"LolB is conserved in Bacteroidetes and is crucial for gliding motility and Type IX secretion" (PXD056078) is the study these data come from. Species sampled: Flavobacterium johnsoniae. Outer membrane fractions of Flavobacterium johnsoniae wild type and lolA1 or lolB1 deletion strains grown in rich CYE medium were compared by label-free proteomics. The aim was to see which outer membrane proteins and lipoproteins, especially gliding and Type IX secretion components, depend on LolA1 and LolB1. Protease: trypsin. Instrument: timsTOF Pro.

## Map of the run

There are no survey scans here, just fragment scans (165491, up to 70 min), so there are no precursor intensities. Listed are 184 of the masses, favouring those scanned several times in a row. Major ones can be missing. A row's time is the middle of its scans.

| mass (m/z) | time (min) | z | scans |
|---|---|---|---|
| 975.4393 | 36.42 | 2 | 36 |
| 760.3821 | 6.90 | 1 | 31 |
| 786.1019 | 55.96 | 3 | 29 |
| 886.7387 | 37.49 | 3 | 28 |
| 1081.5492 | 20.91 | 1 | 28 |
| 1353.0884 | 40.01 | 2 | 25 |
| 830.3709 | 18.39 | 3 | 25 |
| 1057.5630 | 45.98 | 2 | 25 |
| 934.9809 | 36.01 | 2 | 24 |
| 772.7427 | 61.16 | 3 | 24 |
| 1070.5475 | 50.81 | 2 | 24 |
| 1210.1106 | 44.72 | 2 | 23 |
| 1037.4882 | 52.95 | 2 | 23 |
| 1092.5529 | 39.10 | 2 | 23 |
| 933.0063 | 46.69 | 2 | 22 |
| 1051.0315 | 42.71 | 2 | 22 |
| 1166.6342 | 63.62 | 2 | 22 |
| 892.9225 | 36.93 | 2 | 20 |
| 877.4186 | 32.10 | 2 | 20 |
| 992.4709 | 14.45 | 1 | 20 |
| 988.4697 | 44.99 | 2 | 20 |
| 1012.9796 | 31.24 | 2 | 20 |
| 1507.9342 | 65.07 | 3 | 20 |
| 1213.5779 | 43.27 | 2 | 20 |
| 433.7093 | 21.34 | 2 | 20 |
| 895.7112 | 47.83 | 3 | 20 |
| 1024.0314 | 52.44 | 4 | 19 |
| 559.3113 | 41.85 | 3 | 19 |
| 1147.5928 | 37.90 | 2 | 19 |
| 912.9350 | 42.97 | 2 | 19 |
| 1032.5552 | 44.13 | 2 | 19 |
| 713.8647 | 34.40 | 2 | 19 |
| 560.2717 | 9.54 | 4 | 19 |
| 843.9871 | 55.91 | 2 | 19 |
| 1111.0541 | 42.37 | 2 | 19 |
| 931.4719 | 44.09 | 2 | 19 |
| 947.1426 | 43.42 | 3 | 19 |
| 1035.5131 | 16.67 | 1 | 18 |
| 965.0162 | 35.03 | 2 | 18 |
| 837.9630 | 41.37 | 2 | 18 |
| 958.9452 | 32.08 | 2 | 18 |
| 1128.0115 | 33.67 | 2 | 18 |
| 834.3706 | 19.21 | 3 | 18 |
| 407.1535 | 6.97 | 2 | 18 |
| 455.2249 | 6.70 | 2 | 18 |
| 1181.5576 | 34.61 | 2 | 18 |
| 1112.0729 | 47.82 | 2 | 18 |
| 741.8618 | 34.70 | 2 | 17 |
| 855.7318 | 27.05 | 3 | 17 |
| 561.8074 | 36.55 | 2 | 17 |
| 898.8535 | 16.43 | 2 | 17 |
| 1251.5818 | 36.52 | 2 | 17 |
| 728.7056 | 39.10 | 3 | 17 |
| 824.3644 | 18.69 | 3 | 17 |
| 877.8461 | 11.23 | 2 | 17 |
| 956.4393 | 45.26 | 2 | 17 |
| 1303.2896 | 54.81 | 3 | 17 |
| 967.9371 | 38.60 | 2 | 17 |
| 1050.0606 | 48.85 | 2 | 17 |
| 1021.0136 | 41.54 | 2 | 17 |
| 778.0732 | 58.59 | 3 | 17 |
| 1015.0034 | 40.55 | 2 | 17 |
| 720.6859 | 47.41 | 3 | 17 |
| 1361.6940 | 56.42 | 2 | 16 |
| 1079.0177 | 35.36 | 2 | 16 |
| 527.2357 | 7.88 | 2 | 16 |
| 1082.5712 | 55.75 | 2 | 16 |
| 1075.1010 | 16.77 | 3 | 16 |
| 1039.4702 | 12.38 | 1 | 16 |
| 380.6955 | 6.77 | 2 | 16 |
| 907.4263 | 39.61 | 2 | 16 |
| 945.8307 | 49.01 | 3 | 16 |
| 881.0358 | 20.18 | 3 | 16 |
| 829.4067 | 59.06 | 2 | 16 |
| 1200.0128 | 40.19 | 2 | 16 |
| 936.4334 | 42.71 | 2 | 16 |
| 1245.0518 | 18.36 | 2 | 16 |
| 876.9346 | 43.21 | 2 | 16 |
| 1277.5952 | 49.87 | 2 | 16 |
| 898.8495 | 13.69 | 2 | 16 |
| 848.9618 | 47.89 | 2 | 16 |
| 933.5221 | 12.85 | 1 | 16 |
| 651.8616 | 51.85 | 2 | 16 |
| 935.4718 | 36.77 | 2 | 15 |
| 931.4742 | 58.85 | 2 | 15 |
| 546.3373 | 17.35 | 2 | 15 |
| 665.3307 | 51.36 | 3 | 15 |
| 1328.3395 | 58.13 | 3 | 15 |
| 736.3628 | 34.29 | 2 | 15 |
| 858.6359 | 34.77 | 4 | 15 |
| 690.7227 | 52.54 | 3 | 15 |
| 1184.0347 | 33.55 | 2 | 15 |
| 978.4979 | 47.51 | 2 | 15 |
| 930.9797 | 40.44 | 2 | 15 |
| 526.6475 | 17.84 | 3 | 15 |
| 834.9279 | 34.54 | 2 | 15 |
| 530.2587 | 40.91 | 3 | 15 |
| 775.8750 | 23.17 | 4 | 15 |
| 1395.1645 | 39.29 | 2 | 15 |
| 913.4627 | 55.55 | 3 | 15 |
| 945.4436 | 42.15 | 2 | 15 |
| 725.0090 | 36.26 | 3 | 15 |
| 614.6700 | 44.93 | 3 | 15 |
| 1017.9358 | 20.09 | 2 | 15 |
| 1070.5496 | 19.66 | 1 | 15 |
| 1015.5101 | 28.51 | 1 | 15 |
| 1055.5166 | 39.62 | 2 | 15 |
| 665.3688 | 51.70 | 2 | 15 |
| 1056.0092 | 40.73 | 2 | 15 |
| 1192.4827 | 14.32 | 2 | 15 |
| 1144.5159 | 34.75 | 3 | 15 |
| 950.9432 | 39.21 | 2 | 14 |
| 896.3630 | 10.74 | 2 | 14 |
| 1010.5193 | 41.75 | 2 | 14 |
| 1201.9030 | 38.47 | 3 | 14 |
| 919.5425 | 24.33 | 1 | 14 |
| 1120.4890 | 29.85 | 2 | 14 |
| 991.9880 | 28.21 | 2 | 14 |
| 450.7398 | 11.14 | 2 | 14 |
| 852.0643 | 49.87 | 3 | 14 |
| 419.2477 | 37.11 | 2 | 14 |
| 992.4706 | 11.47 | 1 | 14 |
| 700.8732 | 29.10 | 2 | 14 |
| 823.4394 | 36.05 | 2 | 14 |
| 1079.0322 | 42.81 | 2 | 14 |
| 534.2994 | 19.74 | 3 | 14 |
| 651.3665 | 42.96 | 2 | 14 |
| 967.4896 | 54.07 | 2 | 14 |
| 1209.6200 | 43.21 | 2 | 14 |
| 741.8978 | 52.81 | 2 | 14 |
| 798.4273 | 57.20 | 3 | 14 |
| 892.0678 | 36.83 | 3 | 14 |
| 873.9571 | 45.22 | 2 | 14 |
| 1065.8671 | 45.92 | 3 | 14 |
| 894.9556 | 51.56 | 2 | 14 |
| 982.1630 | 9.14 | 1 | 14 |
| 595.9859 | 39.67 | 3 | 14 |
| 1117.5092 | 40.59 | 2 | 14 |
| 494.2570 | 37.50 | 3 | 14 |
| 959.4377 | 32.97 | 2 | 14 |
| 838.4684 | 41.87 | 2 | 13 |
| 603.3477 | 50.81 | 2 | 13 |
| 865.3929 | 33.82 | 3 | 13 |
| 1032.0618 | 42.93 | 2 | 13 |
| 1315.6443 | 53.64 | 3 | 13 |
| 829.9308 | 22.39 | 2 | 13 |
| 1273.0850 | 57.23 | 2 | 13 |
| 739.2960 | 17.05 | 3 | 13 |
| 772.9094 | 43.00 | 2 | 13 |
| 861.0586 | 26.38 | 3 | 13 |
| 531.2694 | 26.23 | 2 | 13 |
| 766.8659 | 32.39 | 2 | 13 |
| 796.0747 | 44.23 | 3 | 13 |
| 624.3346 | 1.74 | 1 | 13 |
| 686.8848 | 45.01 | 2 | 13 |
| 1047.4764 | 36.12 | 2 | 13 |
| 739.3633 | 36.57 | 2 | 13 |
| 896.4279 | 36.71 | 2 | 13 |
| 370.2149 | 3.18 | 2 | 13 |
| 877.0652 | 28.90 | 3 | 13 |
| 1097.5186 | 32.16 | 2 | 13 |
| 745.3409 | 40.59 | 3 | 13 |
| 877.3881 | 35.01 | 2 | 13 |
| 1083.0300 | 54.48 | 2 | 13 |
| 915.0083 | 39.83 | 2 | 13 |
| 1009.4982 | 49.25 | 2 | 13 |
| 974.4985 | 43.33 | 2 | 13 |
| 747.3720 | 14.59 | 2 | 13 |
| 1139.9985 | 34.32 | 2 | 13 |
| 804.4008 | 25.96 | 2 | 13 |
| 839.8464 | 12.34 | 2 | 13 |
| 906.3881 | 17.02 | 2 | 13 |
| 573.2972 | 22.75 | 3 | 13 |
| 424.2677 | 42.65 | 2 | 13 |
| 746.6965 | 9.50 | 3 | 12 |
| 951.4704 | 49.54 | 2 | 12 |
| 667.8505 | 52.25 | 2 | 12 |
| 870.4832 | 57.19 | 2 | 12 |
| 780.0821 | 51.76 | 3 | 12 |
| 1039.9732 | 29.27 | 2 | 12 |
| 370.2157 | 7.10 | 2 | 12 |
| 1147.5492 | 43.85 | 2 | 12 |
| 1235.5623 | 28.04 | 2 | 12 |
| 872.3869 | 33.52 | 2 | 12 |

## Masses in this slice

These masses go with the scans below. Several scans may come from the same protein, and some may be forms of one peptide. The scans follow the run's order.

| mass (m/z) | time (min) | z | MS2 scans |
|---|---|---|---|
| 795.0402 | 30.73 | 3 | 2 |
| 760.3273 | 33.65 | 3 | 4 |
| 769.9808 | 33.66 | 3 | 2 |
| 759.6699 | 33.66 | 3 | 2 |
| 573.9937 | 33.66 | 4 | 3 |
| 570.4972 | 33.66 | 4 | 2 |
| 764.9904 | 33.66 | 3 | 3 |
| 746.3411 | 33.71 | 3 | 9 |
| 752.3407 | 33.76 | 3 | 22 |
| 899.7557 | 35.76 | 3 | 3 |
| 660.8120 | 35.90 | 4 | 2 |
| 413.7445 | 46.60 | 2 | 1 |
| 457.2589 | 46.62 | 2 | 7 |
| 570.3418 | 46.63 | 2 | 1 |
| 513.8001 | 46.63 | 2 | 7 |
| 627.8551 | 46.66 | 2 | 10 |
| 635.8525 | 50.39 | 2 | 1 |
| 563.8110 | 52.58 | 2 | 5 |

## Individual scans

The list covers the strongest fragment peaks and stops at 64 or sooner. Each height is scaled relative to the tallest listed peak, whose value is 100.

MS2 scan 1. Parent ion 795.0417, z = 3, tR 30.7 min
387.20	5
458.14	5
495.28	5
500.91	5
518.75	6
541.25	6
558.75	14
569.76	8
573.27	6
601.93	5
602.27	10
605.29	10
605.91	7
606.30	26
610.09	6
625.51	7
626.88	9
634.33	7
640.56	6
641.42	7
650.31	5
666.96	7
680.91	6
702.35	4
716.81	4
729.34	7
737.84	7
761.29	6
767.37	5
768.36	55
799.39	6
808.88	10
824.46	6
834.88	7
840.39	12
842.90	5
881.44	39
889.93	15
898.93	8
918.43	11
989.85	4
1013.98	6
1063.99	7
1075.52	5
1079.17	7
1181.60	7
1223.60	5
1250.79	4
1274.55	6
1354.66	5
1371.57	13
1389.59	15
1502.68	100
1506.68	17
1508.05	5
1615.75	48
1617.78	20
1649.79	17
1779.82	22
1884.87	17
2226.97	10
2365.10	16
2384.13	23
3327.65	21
Ions assigned: 605.29: y6, 768.36: y7 +Y, 881.44: y8 +I, 808.88: y15 2+, 767.37: b7, 558.75: b10 2+ +SFD, 602.27: b11 2+ +S, 1274.55: b12 +A, 1389.59: b13 +D, 1502.68: b14 +L, 1615.75: b15 +I, 889.93: b16 2+ +Y, 918.43: b17 2+ +G, 1371.57: b13-H2O, 799.39: b15-H2O 2+
Proposed peptides:
#1 KLDHSEGSFDSADLIYGGDTQK (very likely)
From: RagB/SusD domain protein (Fjoh_0404, A5FMX2)

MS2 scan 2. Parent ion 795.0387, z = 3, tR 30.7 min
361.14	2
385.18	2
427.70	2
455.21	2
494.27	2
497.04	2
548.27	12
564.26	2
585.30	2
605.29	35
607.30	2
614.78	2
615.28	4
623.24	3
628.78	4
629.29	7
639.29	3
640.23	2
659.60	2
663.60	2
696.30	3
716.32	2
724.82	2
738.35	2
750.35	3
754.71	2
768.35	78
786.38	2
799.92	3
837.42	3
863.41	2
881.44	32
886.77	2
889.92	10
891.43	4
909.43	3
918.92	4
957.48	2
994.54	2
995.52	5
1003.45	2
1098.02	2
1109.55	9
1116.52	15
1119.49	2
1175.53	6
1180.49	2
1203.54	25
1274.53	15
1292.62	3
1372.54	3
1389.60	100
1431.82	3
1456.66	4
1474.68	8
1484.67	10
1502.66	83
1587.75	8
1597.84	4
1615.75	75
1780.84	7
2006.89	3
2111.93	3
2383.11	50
The same precursor as scan 1 and at about the same time. Recurring here: that scan's b13, b14, b15, b16 2+, y6, y7 and y8.
Ions assigned: 548.27: y5, 605.29: y6 +G, 768.35: y7 +Y, 881.44: y8 +I, 1109.55: y10 +DL, 494.27: b4, 427.70: b8 2+, 1203.54: b11 +FDS, 1389.60: b13 +AD, 1502.66: b14 +L, 1615.75: b15 +I, 889.92: b16 2+ +Y, 863.41: y8-H2O, 1119.49: y21-NH3 2+, 750.35: b7-NH3, 628.78: b12-H2O 2+, 1484.67: b14-H2O, 909.43: b17-H2O 2+, 1175.53: a11, 1474.68: a14, 2383.11: parent, 361.14: int(SEGS)
Proposed peptides:
#1 KLDHSEGSFDSADLIYGGDTQK (very likely)
From: RagB/SusD domain protein (Fjoh_0404, A5FMX2)

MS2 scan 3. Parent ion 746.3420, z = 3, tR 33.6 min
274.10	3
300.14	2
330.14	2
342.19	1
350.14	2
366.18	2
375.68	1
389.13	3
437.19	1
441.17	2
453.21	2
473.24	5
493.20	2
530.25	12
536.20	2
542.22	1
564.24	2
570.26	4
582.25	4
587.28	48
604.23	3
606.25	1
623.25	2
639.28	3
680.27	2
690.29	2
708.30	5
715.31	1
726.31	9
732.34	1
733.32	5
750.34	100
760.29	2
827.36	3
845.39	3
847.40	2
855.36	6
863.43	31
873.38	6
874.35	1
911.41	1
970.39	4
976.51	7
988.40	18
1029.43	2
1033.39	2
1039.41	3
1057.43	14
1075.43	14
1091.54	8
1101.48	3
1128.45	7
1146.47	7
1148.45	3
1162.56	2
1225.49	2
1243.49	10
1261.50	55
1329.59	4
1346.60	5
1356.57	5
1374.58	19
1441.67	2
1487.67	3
Ions assigned: 473.24: y4, 530.25: y5 +G, 587.28: y6 +G, 750.34: y7 +Y, 375.68: y7 2+, 863.43: y8 +I, 976.51: y9 +L, 1091.54: y10 +D, 366.18: b3 +LDH, 453.21: b4 +S, 582.25: b5 +E, 639.28: b6 +G, 726.31: b7 +S, 873.38: b8 +F, 437.19: b8 2+, 988.40: b9 +D, 1075.43: b10 +S, 1146.47: b11 +A, 1261.50: b12 +D, 1374.58: b13 +L, 1487.67: b14 +I, 570.26: y6-NH3, 732.34: y7-H2O, 733.32: y7-NH3, 564.24: b5-H2O, 708.30: b7-H2O, 855.36: b8-H2O, 970.39: b9-H2O, 1057.43: b10-H2O, 1128.45: b11-H2O, 1243.49: b12-H2O, 1356.57: b13-H2O, 1346.60: a13, 274.10: int(SEG), 350.14: int(SFD), 389.13: int(DSAD)
Proposed peptides:
#1 LDHSEGSFDSADLIYGGDT[Dehydrated]QK (toss-up)
#2 LDHSEGSFDSADLIYGGD[Dehydrated]TQK (long shot)
The site of the modification is ambiguous.
From: RagB/SusD domain protein (Fjoh_0404, A5FMX2)

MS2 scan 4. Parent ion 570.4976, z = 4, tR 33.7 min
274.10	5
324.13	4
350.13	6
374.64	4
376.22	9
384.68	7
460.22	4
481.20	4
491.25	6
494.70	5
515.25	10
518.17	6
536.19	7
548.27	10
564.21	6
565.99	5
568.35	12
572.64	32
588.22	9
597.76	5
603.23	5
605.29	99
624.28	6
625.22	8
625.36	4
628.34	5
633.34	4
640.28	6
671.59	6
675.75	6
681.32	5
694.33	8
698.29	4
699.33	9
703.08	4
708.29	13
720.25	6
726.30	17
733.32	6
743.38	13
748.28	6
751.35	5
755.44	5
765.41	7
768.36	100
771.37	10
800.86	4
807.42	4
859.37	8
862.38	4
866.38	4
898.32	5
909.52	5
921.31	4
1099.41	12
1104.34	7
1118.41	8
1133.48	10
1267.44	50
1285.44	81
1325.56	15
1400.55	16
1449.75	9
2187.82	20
Ions assigned: 376.22: y3 +TQK, 491.25: y4 +D, 548.27: y5 +G, 605.29: y6 +G, 768.36: y7 +Y, 384.68: y7 2+, 726.30: b7, 1099.41: b10 +FD[Cation:Al]S, 1285.44: b12 +AD, 708.29: b7-H2O, 1267.44: b12-H2O, 565.99: parent-H2O 4+, 274.10: int(SEG)
Proposed peptides:
#1 LDHSEGSFDSADLIYGGDTQK with an aluminium ion in place of three protons (+23.958 Da); the site is not settled (toss-up)
From: RagB/SusD domain protein (Fjoh_0404, A5FMX2), if the peptide is right

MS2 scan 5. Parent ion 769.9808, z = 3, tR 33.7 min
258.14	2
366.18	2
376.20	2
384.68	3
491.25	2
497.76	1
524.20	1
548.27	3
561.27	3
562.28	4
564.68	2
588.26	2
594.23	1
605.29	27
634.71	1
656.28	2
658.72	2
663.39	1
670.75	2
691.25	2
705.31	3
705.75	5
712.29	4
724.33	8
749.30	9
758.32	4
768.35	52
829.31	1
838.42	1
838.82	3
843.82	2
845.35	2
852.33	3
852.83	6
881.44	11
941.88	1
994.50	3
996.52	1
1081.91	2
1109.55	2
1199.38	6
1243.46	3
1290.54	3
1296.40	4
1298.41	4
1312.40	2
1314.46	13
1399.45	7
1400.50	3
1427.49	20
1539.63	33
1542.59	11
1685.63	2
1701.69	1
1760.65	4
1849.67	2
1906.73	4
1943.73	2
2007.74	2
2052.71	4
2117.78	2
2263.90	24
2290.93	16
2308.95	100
Ions assigned: 491.25: y4, 548.27: y5 +G, 605.29: y6 +G, 768.35: y7 +Y, 384.68: y7 2+, 881.44: y8 +I, 994.50: y9 +L, 497.76: y9 2+, 1109.55: y10 +D, 366.18: b3 +LDH, 564.68: b10 2+, 1199.38: b11 +A, 1427.49: b13 +DL, 852.33: b15 2+ +IY, 1760.65: b16 +G, 258.14: y2-NH3, 588.26: y6-NH3, 1296.40: b12-H2O, 1685.63: b15-H2O
Proposed peptides:
#1 LDHSEGSFDSADLIYGGDTQK with an iron(III) ion in place of three protons (+52.911 Da); the site is not settled (toss-up)
From: RagB/SusD domain protein (Fjoh_0404, A5FMX2), if the peptide is right

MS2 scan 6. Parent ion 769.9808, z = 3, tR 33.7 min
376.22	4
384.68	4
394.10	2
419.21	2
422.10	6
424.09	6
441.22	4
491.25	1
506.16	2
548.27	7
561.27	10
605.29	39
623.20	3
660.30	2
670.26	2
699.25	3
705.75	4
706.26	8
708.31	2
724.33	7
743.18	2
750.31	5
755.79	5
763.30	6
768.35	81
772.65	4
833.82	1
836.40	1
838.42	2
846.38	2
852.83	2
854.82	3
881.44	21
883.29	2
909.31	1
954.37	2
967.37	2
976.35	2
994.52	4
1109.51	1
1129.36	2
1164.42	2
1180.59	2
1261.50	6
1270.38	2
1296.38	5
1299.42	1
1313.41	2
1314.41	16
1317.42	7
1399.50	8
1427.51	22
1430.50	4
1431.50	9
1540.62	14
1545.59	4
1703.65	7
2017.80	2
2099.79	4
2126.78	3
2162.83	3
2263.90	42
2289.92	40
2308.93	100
Ions assigned: 376.22: y3 +TQK, 491.25: y4 +D, 548.27: y5 +G, 605.29: y6 +G, 768.35: y7 +Y, 384.68: y7 2+, 881.44: y8 +I, 441.22: y8 2+, 994.52: y9 +L, 1180.59: y11 +AD, 1314.41: b12, 1427.51: b13 +L, 1703.65: b15 +IY, 1399.50: a13
Proposed peptides:
#1 LDHSEGSFDSADLIYGGDTQK with an iron(III) ion in place of three protons (+52.911 Da); the site is not settled (toss-up)
From: RagB/SusD domain protein (Fjoh_0404, A5FMX2), if the peptide is right

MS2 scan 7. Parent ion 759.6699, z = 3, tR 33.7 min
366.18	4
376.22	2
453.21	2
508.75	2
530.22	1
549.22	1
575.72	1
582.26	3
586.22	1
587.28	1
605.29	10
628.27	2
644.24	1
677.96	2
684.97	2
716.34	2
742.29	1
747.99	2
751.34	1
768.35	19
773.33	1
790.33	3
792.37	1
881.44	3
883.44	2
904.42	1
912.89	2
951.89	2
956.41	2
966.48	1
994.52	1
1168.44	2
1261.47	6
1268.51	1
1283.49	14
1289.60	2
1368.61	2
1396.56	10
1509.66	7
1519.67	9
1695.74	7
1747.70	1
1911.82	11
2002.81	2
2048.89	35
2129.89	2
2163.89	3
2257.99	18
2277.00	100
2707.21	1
Ions assigned: nothing assigned
Proposed peptides: not identified

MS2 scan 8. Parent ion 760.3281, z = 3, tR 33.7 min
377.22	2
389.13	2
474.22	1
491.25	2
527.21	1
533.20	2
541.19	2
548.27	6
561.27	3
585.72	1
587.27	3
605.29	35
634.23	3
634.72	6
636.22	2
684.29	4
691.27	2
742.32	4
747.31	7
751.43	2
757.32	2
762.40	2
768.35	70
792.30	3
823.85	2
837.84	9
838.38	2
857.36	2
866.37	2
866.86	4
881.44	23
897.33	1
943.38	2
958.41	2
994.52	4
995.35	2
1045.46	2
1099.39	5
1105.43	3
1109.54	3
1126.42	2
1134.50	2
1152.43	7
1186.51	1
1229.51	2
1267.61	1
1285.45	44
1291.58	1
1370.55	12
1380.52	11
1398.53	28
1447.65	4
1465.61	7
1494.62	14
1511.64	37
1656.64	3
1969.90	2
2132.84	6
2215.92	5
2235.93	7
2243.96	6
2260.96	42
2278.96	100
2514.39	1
Against scan 2, the neutral mass is about 104.13 Da lighter. Recurring here: scan 2's y5, y6, y7, y8 and y10. Moved by the same mass, divided by the ion's charge: scan 2's b11 to 1099.39 (b10 here), b13 to 1285.45 (b12 here), b14 to 1398.53 (b13 here), b15 to 1511.64 (b14 here), b16 2+ to 837.84 (b15 2+ here).
Ions assigned: 491.25: y4, 548.27: y5 +G, 605.29: y6 +G, 768.35: y7 +Y, 881.44: y8 +I, 994.52: y9 +L, 1109.54: y10 +D, 1267.61: y12 +SA, 684.29: y19 3+, 897.33: b8, 1099.39: b10 +DS, 585.72: b11 2+ +A, 1285.45: b12 +D, 1398.53: b13 +L, 1511.64: b14 +I, 837.84: b15 2+ +Y, 866.37: b16 2+ +G, 2132.84: b20, 474.22: y4-NH3, 587.27: y6-H2O, 541.19: b10-H2O 2+, 1152.43: b11-H2O, 634.23: b12-H2O 2+, 1380.52: b13-H2O, 747.31: b14-H2O 2+, 857.36: b16-H2O 2+, 943.38: b18-H2O 2+, 1370.55: a13, 2278.96: parent, 389.13: int(DSAD)
Proposed peptides:
#1 LDHSEGSFDSADLIYGGDTQK plus an aluminium ion in place of three protons (+23.958 Da), site not determined (very likely)
From: RagB/SusD domain protein (Fjoh_0404, A5FMX2)

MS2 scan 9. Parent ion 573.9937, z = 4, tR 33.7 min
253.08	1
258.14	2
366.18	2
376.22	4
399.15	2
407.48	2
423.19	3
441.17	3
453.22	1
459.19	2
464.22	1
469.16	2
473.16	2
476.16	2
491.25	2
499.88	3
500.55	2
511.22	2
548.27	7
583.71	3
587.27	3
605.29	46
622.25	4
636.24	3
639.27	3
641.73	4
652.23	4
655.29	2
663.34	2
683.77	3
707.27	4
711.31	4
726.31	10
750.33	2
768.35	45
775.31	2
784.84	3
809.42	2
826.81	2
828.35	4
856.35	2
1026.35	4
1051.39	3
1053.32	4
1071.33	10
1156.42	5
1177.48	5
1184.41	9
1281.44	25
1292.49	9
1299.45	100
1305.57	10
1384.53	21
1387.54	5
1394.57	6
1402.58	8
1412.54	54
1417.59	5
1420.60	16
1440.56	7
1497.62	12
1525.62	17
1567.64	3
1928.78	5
Against scan 8, this peptide measures about 13.98 Da heavier. Recurring here: that scan's y4, y5, y6 and y7. Shifted by that mass: scan 8's b12 to 1299.45, b13 to 1412.54, b14 to 1525.62.
Ions assigned: 376.22: y3 +TQK, 491.25: y4 +D, 548.27: y5 +G, 605.29: y6 +G, 768.35: y7 +Y, 1420.60: y13, 1567.64: y14 +F, 856.35: y16 2+ +GS, 366.18: b3 +LDH, 453.22: b4 +S, 639.27: b6 +EG, 726.31: b7 +S, 1026.35: b9 +FD[Cation:Ca], 1184.41: b11 +SA, 1299.45: b12 +D, 1412.54: b13 +L, 1525.62: b14 +I, 258.14: y2-NH3, 750.33: y7-H2O, 1402.58: y13-H2O, 583.71: b11-H2O 2+, 1281.44: b12-H2O, 1156.42: a11, 1384.53: a13, 1497.62: a14
Proposed peptides:
#1 LDHSEGSFDSADLIYGGDTQK + a calcium ion in place of two protons (+37.947 Da) (site open) (very likely)
From: RagB/SusD domain protein (Fjoh_0404, A5FMX2)

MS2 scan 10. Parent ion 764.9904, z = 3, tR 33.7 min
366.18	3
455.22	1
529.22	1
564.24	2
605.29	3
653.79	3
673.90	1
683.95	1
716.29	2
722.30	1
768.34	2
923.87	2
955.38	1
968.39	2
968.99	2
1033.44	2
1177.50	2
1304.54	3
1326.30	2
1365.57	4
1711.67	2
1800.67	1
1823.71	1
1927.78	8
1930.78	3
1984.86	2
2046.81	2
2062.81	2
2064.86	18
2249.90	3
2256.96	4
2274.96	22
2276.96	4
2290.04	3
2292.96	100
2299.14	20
Ions assigned: 605.29: y6, 1927.78: y18, 2064.86: y19 +H, 366.18: b3 +LDH, 1823.71: y17-NH3, 955.38: y18-H2O 2+, 2046.81: y19-H2O, 564.24: b5-H2O
Proposed peptides:
#1 LDHSEGSFDSADLIYGGDTQK plus a calcium ion in place of two protons (+37.947 Da), site not determined (toss-up)
From: RagB/SusD domain protein (Fjoh_0404, A5FMX2), if the peptide is right

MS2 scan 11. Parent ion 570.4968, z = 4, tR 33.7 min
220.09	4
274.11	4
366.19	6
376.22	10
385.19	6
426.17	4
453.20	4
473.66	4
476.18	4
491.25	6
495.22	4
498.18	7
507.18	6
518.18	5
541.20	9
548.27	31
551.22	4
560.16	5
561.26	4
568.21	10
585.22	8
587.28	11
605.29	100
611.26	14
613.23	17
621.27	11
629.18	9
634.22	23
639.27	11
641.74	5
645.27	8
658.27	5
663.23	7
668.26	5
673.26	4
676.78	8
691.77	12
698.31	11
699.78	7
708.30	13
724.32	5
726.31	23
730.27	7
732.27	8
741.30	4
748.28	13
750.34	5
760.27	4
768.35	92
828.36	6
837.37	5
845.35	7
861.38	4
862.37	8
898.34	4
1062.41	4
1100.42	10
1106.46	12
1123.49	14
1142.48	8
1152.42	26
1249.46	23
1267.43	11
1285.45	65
The same neutral mass as scan 8, at another charge and at about the same time. The peaks in common include that scan's b12, y4, y5, y6 and y7.
Ions assigned: 376.22: y3 +TQK, 491.25: y4 +D, 548.27: y5 +G, 605.29: y6 +G, 768.35: y7 +Y, 837.37: y16 2+, 453.20: b4, 663.23: b6 +E[Cation:Al]G, 1285.45: b12, 699.78: b13 2+ +L, 587.28: y6-H2O, 750.34: y7-H2O, 541.20: b10-H2O 2+, 1152.42: b11-H2O, 1267.43: b12-H2O, 634.22: b12-H2O 2+, 274.11: int(DSA)
Proposed peptides:
#1 LDHSEGSFDSADLIYGGDTQK and an aluminium ion in place of three protons (+23.958 Da), position not fixed by the fragments (very likely)
From: RagB/SusD domain protein (Fjoh_0404, A5FMX2)

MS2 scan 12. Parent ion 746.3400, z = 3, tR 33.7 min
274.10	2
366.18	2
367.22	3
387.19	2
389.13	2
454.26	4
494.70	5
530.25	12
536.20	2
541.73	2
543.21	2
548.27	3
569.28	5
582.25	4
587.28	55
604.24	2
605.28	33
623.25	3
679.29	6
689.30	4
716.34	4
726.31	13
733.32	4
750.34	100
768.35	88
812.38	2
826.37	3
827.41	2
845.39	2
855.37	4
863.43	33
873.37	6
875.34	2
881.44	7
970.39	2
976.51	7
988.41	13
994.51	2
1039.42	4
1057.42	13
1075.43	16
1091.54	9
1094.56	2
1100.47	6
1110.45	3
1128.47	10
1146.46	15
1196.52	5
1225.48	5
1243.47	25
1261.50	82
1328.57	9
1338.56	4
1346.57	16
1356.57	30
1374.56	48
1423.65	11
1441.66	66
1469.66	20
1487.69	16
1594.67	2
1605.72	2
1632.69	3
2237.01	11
Ions assigned: nothing assigned
Proposed peptides: no confident match

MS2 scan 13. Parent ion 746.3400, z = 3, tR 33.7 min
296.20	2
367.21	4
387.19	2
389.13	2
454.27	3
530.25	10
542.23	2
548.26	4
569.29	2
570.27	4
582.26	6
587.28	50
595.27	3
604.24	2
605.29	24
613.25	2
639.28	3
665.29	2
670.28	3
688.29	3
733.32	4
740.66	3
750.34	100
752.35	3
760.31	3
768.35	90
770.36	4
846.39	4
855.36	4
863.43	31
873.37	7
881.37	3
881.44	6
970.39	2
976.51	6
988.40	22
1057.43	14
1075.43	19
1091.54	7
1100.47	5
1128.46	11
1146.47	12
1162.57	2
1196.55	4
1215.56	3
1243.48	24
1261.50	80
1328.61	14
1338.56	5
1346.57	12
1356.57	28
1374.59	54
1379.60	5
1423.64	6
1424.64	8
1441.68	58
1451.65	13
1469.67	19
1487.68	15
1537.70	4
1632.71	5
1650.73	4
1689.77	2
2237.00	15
Ions assigned: 530.25: y5, 587.28: y6 +G, 750.34: y7 +Y, 863.43: y8 +I, 976.51: y9 +L, 1091.54: y10 +D, 1162.57: y11 +A, 582.26: b5, 639.28: b6 +G, 873.37: b8 +SF, 988.40: b9 +D, 1075.43: b10 +S, 1146.47: b11 +A, 1261.50: b12 +D, 1374.59: b13 +L, 1487.68: b14 +I, 1650.73: b15 +Y, 733.32: y7-NH3, 846.39: y8-NH3, 855.36: b8-H2O, 970.39: b9-H2O, 1057.43: b10-H2O, 1128.46: b11-H2O, 1243.48: b12-H2O, 1356.57: b13-H2O, 1469.67: b14-H2O, 1632.71: b15-H2O, 1689.77: b16-H2O, 740.66: parent-NH3 3+, 2237.00: parent, 387.19: int(SADL), 389.13: int(DSAD)
Proposed peptides:
#1 LDHSEGSFDSADLIYGGDT[Dehydrated]QK (toss-up)
#2 LDHSEGSFDSADLIYGGD[Dehydrated]TQK (long shot)
The site of the modification is ambiguous.
From: RagB/SusD domain protein (Fjoh_0404, A5FMX2)

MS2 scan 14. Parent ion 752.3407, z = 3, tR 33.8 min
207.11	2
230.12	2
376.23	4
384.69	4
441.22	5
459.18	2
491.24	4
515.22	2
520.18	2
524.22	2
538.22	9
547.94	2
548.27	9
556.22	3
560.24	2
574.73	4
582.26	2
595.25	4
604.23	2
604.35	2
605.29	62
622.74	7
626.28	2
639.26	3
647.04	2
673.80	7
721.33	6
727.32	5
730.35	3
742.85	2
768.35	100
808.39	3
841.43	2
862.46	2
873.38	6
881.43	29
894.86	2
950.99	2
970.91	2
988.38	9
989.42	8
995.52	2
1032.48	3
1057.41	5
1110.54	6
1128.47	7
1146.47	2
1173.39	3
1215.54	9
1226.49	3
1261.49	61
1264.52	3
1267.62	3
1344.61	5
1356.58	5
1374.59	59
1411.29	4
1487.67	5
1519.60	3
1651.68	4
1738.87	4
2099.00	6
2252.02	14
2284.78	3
Compared with scan 11, this peptide measures about 23.96 Da lighter. Recurring here: scan 11's y3, y4, y5, y6 and y7. Shifted by that mass: scan 11's b6 to 639.26, b12 to 1261.49.
Ions assigned: 376.23: y3 +TQK, 491.24: y4 +D, 548.27: y5 +G, 605.29: y6 +G, 768.35: y7 +Y, 881.43: y8 +I, 441.22: y8 2+, 1267.62: y12, 582.26: b5, 639.26: b6 +G, 873.38: b8 +SF, 538.22: b10 2+ +DS, 1146.47: b11 +A, 1261.49: b12 +D, 1374.59: b13 +L, 1487.67: b14 +I, 1057.41: b10-H2O, 1128.47: b11-H2O, 1356.58: b13-H2O
Proposed peptides:
#1 LDHSEGSFDSADLIYGGDTQK (near certain)
From: RagB/SusD domain protein (Fjoh_0404, A5FMX2)

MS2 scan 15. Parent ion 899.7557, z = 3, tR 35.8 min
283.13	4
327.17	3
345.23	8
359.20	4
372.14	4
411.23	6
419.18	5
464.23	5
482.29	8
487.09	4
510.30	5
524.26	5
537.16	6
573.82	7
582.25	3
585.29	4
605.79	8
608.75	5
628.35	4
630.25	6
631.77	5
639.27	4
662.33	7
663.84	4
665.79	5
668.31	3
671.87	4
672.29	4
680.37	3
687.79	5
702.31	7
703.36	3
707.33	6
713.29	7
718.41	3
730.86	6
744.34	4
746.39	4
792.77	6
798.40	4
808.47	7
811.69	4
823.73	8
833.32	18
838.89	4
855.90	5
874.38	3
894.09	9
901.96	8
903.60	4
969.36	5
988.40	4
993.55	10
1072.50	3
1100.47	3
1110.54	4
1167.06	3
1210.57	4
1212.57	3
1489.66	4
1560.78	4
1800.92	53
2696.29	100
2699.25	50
Ions assigned: 359.20: y5 2+, 524.26: y9 2+, 1210.57: y10 +Y, 605.79: y10 2+, 662.33: y11 2+ +I, 582.25: b5, 639.27: b6 +G, 988.40: b9 +SFD, 687.79: b13 2+, 744.34: b14 2+ +I, 894.09: parent-NH3 3+
Proposed peptides:
#1 LDHSEGSFDSADLIYGGDTQK[Carbamidomethyl]WAK (long shot)
From: RagB/SusD domain protein (Fjoh_0404, A5FMX2), if the peptide is right

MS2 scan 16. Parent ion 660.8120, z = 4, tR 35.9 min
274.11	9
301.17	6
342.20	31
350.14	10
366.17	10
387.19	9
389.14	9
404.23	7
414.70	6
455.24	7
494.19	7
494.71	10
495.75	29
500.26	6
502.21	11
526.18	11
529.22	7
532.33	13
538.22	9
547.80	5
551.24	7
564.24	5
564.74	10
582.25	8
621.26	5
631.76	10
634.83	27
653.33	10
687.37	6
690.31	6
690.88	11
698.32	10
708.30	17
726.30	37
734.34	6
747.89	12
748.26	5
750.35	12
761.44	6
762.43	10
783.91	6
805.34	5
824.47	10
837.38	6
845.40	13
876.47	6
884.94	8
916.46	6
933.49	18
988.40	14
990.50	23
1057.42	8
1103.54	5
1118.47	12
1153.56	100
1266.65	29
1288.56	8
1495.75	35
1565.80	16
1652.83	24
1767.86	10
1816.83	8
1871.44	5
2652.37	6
Compared with scan 14, this peptide measures about 385.22 Da heavier. The peaks in common include that scan's b5 and b10 2+. Moved by the same mass: scan 14's y3 to 761.44 (y6 here), y4 to 876.47 (y7 here), y5 to 933.49 (y8 here), y6 to 990.50 (y9 here), y7 to 1153.56 (y10 here).
Ions assigned: 404.23: y3 +WAK, 532.33: y4 +K, 761.44: y6 +TQ, 876.47: y7 +D, 933.49: y8 +G, 990.50: y9 +G, 495.75: y9 2+, 1153.56: y10 +Y, 1266.65: y11 +I, 747.89: y13 2+ +DL, 1565.80: y14 +A, 1652.83: y15 +S, 1767.86: y16 +D, 366.17: b3 +LDH, 582.25: b5 +SE, 726.30: b7 +GS, 988.40: b9 +FD, 538.22: b10 2+ +S, 916.46: y8-NH3, 564.24: b5-H2O, 621.26: b6-H2O, 708.30: b7-H2O, 1057.42: b10-H2O, 529.22: b10-H2O 2+, 564.74: b11-H2O 2+, 387.19: int(SADL)
Proposed peptides:
#1 LDHSEGSFDSADLIYGGDTQKWAK (near certain)
From: RagB/SusD domain protein (Fjoh_0404, A5FMX2)

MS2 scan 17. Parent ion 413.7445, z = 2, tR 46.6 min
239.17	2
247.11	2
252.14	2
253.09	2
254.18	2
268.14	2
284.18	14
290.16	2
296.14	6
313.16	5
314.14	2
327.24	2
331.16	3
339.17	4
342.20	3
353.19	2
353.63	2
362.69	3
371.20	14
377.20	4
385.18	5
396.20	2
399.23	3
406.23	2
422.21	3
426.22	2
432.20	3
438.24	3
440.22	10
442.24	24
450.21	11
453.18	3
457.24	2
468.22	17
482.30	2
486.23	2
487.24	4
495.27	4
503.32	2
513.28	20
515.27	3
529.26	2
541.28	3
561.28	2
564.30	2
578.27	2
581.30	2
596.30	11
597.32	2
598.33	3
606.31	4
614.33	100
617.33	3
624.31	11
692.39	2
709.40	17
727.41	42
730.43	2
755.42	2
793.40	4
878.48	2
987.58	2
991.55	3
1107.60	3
Ions assigned: 371.20: y3 +SHK, 442.24: y4 +A, 513.28: y5 +A, 614.33: y6 +T, 727.41: y7 +L, 353.19: y3-H2O, 495.27: y5-H2O, 709.40: y7-H2O, 296.14: int(ASH)
Proposed peptides:
#1 VLTAASHK (near certain)
From: RagB/SusD domain protein (Fjoh_0404, A5FMX2)

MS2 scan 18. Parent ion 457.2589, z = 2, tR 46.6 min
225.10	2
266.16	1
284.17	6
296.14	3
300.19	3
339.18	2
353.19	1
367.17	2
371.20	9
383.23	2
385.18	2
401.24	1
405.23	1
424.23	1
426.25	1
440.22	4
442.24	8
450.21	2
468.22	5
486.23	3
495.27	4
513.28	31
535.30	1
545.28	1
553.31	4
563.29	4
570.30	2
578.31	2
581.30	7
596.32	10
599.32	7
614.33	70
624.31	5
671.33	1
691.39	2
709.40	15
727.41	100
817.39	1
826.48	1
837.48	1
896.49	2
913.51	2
Relative to scan 17, this peptide measures about 87.03 Da heavier. The peaks in common include scan 17's y3, y4, y5, y6 and y7.
Ions assigned: 284.17: y2 +HK, 371.20: y3 +S, 442.24: y4 +A, 513.28: y5 +A, 614.33: y6 +T, 727.41: y7 +L, 826.48: y8 +V, 300.19: b3 +SVL, 401.24: b4 +T, 266.16: y2-H2O, 353.19: y3-H2O, 424.23: y4-H2O, 495.27: y5-H2O, 596.32: y6-H2O, 709.40: y7-H2O, 405.23: y8-NH3 2+, 383.23: b4-H2O, 913.51: parent, 296.14: int(ASH), 367.17: int(AASH)
Proposed peptides:
#1 SVLTAASHK (near certain)
From: RagB/SusD domain protein (Fjoh_0404, A5FMX2)

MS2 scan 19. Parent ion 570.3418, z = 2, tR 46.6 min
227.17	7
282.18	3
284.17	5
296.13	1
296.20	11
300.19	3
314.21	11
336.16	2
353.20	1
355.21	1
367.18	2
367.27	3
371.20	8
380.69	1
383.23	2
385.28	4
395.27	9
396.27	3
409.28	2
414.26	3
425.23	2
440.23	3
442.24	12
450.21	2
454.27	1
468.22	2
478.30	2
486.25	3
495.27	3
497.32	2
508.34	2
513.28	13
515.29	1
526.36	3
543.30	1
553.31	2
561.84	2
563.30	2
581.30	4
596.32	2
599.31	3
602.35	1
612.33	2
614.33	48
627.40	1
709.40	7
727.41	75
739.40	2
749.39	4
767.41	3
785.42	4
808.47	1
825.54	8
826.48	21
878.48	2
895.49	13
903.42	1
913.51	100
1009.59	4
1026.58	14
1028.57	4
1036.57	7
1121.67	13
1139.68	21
Relative to scan 18, the neutral mass is about 226.17 Da heavier. The peaks in common include that scan's y2, y3, y4, y5, y6, y7 and y8. Moved by the same mass: that scan's b3 to 526.36 (b5 here), b4 to 627.40 (b6 here).
Ions assigned: 284.17: y2 +HK, 371.20: y3 +S, 442.24: y4 +A, 513.28: y5 +A, 614.33: y6 +T, 727.41: y7 +L, 826.48: y8 +V, 913.51: y9 +S, 1026.58: y10 +L, 227.17: b2 +LL, 314.21: b3 +S, 526.36: b5 +VL, 627.40: b6 +T, 495.27: y5-H2O, 596.32: y6-H2O, 709.40: y7-H2O, 355.21: y7-H2O 2+, 808.47: y8-H2O, 895.49: y9-H2O, 296.20: b3-H2O, 395.27: b4-H2O, 508.34: b5-H2O, 561.84: parent-NH3 2+, 1139.68: parent
Proposed peptides:
#1 LLSVLTAASHK (near certain)
From: RagB/SusD domain protein (Fjoh_0404, A5FMX2)

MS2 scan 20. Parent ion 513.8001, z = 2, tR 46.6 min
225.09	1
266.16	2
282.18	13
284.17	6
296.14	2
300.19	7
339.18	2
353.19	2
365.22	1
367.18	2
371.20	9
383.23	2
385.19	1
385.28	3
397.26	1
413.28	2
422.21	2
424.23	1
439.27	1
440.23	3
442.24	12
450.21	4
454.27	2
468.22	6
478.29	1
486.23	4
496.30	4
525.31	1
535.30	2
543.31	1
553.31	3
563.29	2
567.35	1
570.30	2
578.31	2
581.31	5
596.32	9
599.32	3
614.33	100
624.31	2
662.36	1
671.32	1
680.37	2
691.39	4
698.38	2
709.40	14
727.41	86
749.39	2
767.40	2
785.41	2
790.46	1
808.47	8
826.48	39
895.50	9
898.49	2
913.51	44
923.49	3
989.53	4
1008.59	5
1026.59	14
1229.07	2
Against scan 18, the neutral mass is about 113.08 Da heavier. Recurring here: that scan's y2, y3, y4, y6, y7 and y8. Moved by the same mass: that scan's b3 to 413.28 (b4 here).
Ions assigned: 284.17: y2 +HK, 371.20: y3 +S, 442.24: y4 +A, 614.33: y6 +TA, 727.41: y7 +L, 826.48: y8 +V, 913.51: y9 +S, 300.19: b3 +LSV, 413.28: b4 +L, 266.16: y2-H2O, 353.19: y3-H2O, 424.23: y4-H2O, 596.32: y6-H2O, 709.40: y7-H2O, 808.47: y8-H2O, 895.50: y9-H2O, 282.18: b3-H2O, 567.35: b6-H2O, 385.28: a4, 1026.59: parent
Proposed peptides:
#1 LSVLTAASHK (near certain)
From: RagB/SusD domain protein (Fjoh_0404, A5FMX2)

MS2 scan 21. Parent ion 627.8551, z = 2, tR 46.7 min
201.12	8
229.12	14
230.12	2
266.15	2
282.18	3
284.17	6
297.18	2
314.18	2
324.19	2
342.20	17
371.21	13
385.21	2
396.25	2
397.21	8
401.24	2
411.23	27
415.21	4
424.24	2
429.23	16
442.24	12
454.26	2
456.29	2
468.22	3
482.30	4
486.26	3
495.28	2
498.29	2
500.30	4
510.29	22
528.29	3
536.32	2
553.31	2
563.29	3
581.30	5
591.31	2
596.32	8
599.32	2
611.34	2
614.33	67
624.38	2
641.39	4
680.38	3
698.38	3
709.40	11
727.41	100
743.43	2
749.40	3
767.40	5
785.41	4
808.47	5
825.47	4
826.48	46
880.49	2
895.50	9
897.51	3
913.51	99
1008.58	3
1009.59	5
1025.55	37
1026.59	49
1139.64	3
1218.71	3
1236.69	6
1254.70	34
Relative to scan 19, the neutral mass is about 115.03 Da heavier. Shared peaks include that scan's y2, y3, y4, y6, y7, y8, y9 and y10. Shifted by that mass: scan 19's b2 to 342.20 (b3 here), b3 to 429.23 (b4 here), b5 to 641.39 (b6 here).
Ions assigned: 284.17: y2 +HK, 371.21: y3 +S, 442.24: y4 +A, 614.33: y6 +TA, 727.41: y7 +L, 826.48: y8 +V, 913.51: y9 +S, 1026.59: y10 +L, 229.12: b2 +DL, 342.20: b3 +L, 429.23: b4 +S, 641.39: b6 +VL, 709.40: y7-H2O, 808.47: y8-H2O, 895.50: y9-H2O, 1008.58: y10-H2O, 324.19: b3-H2O, 411.23: b4-H2O, 510.29: b5-H2O, 201.12: a2, 401.24: a4, 1254.70: parent
Proposed peptides:
#1 DLLSVLTAASHK (near certain)
From: RagB/SusD domain protein (Fjoh_0404, A5FMX2)

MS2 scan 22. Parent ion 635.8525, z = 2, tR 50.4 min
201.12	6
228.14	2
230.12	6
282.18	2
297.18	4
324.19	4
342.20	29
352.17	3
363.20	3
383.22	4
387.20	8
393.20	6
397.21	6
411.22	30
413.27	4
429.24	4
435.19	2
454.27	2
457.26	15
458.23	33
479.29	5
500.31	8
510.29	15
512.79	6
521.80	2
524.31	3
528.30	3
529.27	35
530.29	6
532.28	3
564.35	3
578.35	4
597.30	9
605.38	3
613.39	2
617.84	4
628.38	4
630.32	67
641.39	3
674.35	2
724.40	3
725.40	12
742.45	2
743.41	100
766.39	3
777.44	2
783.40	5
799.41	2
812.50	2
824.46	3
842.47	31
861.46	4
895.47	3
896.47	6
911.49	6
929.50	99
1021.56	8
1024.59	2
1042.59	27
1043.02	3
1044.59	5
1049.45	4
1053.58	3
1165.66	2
Relative to scan 21, the neutral mass is about 15.99 Da heavier. The peaks in common include that scan's b3, b4 and b6. Shifted by that mass: that scan's y3 to 387.20, y4 to 458.23, y6 to 630.32, y7 to 743.41, y8 to 842.47.
Ions assigned: 387.20: y3 +SH[Oxidation]K, 458.23: y4 +A, 529.27: y5 +A, 630.32: y6 +T, 743.41: y7 +L, 842.47: y8 +V, 929.50: y9 +S, 1042.59: y10 +L, 521.80: y10 2+, 342.20: b3 +DLL, 429.24: b4 +S, 528.30: b5 +V, 641.39: b6 +L, 725.40: y7-H2O, 363.20: y7-H2O 2+, 824.46: y8-H2O, 911.49: y9-H2O, 512.79: y10-H2O 2+, 324.19: b3-H2O, 411.22: b4-H2O, 510.29: b5-H2O, 201.12: a2, 500.31: a5
Proposed peptides:
#1 DLLSVLTAASH[Oxidation]K (likely)
From: RagB/SusD domain protein (Fjoh_0404, A5FMX2), if the peptide is right

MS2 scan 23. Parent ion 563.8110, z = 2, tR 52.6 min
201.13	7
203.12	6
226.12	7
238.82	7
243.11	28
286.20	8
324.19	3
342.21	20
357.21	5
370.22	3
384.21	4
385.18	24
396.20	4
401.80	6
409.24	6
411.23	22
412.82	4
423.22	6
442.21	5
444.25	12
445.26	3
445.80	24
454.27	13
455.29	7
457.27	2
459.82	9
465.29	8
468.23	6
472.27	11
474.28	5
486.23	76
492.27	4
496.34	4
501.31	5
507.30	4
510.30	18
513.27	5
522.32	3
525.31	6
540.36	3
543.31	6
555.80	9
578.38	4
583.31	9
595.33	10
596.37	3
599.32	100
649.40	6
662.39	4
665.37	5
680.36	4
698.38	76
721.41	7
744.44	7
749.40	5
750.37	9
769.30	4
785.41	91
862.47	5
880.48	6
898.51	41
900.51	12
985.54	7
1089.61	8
Against scan 21, this peptide measures about 128.09 Da lighter. Recurring here: that scan's b3. Moved by the same mass: that scan's y6 to 486.23 (y5 here), y7 to 599.32 (y6 here), y8 to 698.38 (y7 here), y9 to 785.41 (y8 here), y10 to 898.51 (y9 here).
Ions assigned: 243.11: y2 +SH, 385.18: y4 +AA, 486.23: y5 +T, 599.32: y6 +L, 698.38: y7 +V, 785.41: y8 +S, 898.51: y9 +L, 342.21: b3 +DLL, 468.23: y5-H2O, 680.36: y7-H2O, 880.48: y9-H2O, 324.19: b3-H2O, 411.23: b4-H2O, 510.30: b5-H2O, 201.13: a2
Proposed peptides:
#1 DLLSVLTAASH (near certain)
From: RagB/SusD domain protein (Fjoh_0404, A5FMX2)

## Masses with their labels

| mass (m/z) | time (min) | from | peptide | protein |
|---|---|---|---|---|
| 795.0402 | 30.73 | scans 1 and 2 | KLDHSEGSFDSADLIYGGDTQK | RagB/SusD domain protein (A5FMX2) |
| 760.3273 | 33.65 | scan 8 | LDHSEGSFDSADLIYGGDTQK with an aluminium ion in place of three protons (+23.958 Da); the site is not settled | RagB/SusD domain protein (A5FMX2) |
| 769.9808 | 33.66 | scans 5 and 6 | LDHSEGSFDSADLIYGGDTQK plus an iron(III) ion in place of three protons (+52.911 Da), site not determined (only a guess) | RagB/SusD domain protein (A5FMX2), if the peptide is right |
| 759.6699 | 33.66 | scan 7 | unknown | - |
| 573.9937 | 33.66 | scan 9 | LDHSEGSFDSADLIYGGDTQK and a calcium ion in place of two protons (+37.947 Da), position not fixed by the fragments | RagB/SusD domain protein (A5FMX2) |
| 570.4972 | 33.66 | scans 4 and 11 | LDHSEGSFDSADLIYGGDTQK, carrying an aluminium ion in place of three protons (+23.958 Da) at an undetermined site | RagB/SusD domain protein (A5FMX2) |
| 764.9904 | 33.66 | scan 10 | LDHSEGSFDSADLIYGGDTQK and a calcium ion in place of two protons (+37.947 Da), position not fixed by the fragments (only a guess) | RagB/SusD domain protein (A5FMX2), if the peptide is right |
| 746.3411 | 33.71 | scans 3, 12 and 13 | LDHSEGSFDSADLIYGGDT[Dehydrated]QK (site uncertain) | RagB/SusD domain protein (A5FMX2) |
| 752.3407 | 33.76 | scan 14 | LDHSEGSFDSADLIYGGDTQK | RagB/SusD domain protein (A5FMX2) |
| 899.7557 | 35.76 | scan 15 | LDHSEGSFDSADLIYGGDTQK[Carbamidomethyl]WAK (only a guess) | RagB/SusD domain protein (A5FMX2), if the peptide is right |
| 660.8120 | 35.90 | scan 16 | LDHSEGSFDSADLIYGGDTQKWAK | RagB/SusD domain protein (A5FMX2) |
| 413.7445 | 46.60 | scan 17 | VLTAASHK | RagB/SusD domain protein (A5FMX2) |
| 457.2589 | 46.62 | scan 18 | SVLTAASHK | RagB/SusD domain protein (A5FMX2) |
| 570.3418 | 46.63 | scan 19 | LLSVLTAASHK | RagB/SusD domain protein (A5FMX2) |
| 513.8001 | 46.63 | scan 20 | LSVLTAASHK | RagB/SusD domain protein (A5FMX2) |
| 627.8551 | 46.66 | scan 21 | DLLSVLTAASHK | RagB/SusD domain protein (A5FMX2) |
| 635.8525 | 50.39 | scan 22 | DLLSVLTAASH[Oxidation]K (uncertain) | RagB/SusD domain protein (A5FMX2), if the peptide is right |
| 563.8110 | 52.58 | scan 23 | DLLSVLTAASH | RagB/SusD domain protein (A5FMX2) |

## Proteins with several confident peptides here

- Scans 1, 2, 3, 8, 9, 11, 13, 14, 16, 17, 18, 19, 20, 21 and 23: 9 peptides of RagB/SusD domain protein (Fjoh_0404, A5FMX2). These scans cover residues 177-212 of its 488 residues. Scans 4, 5, 6, 10, 15 and 22 may belong here too.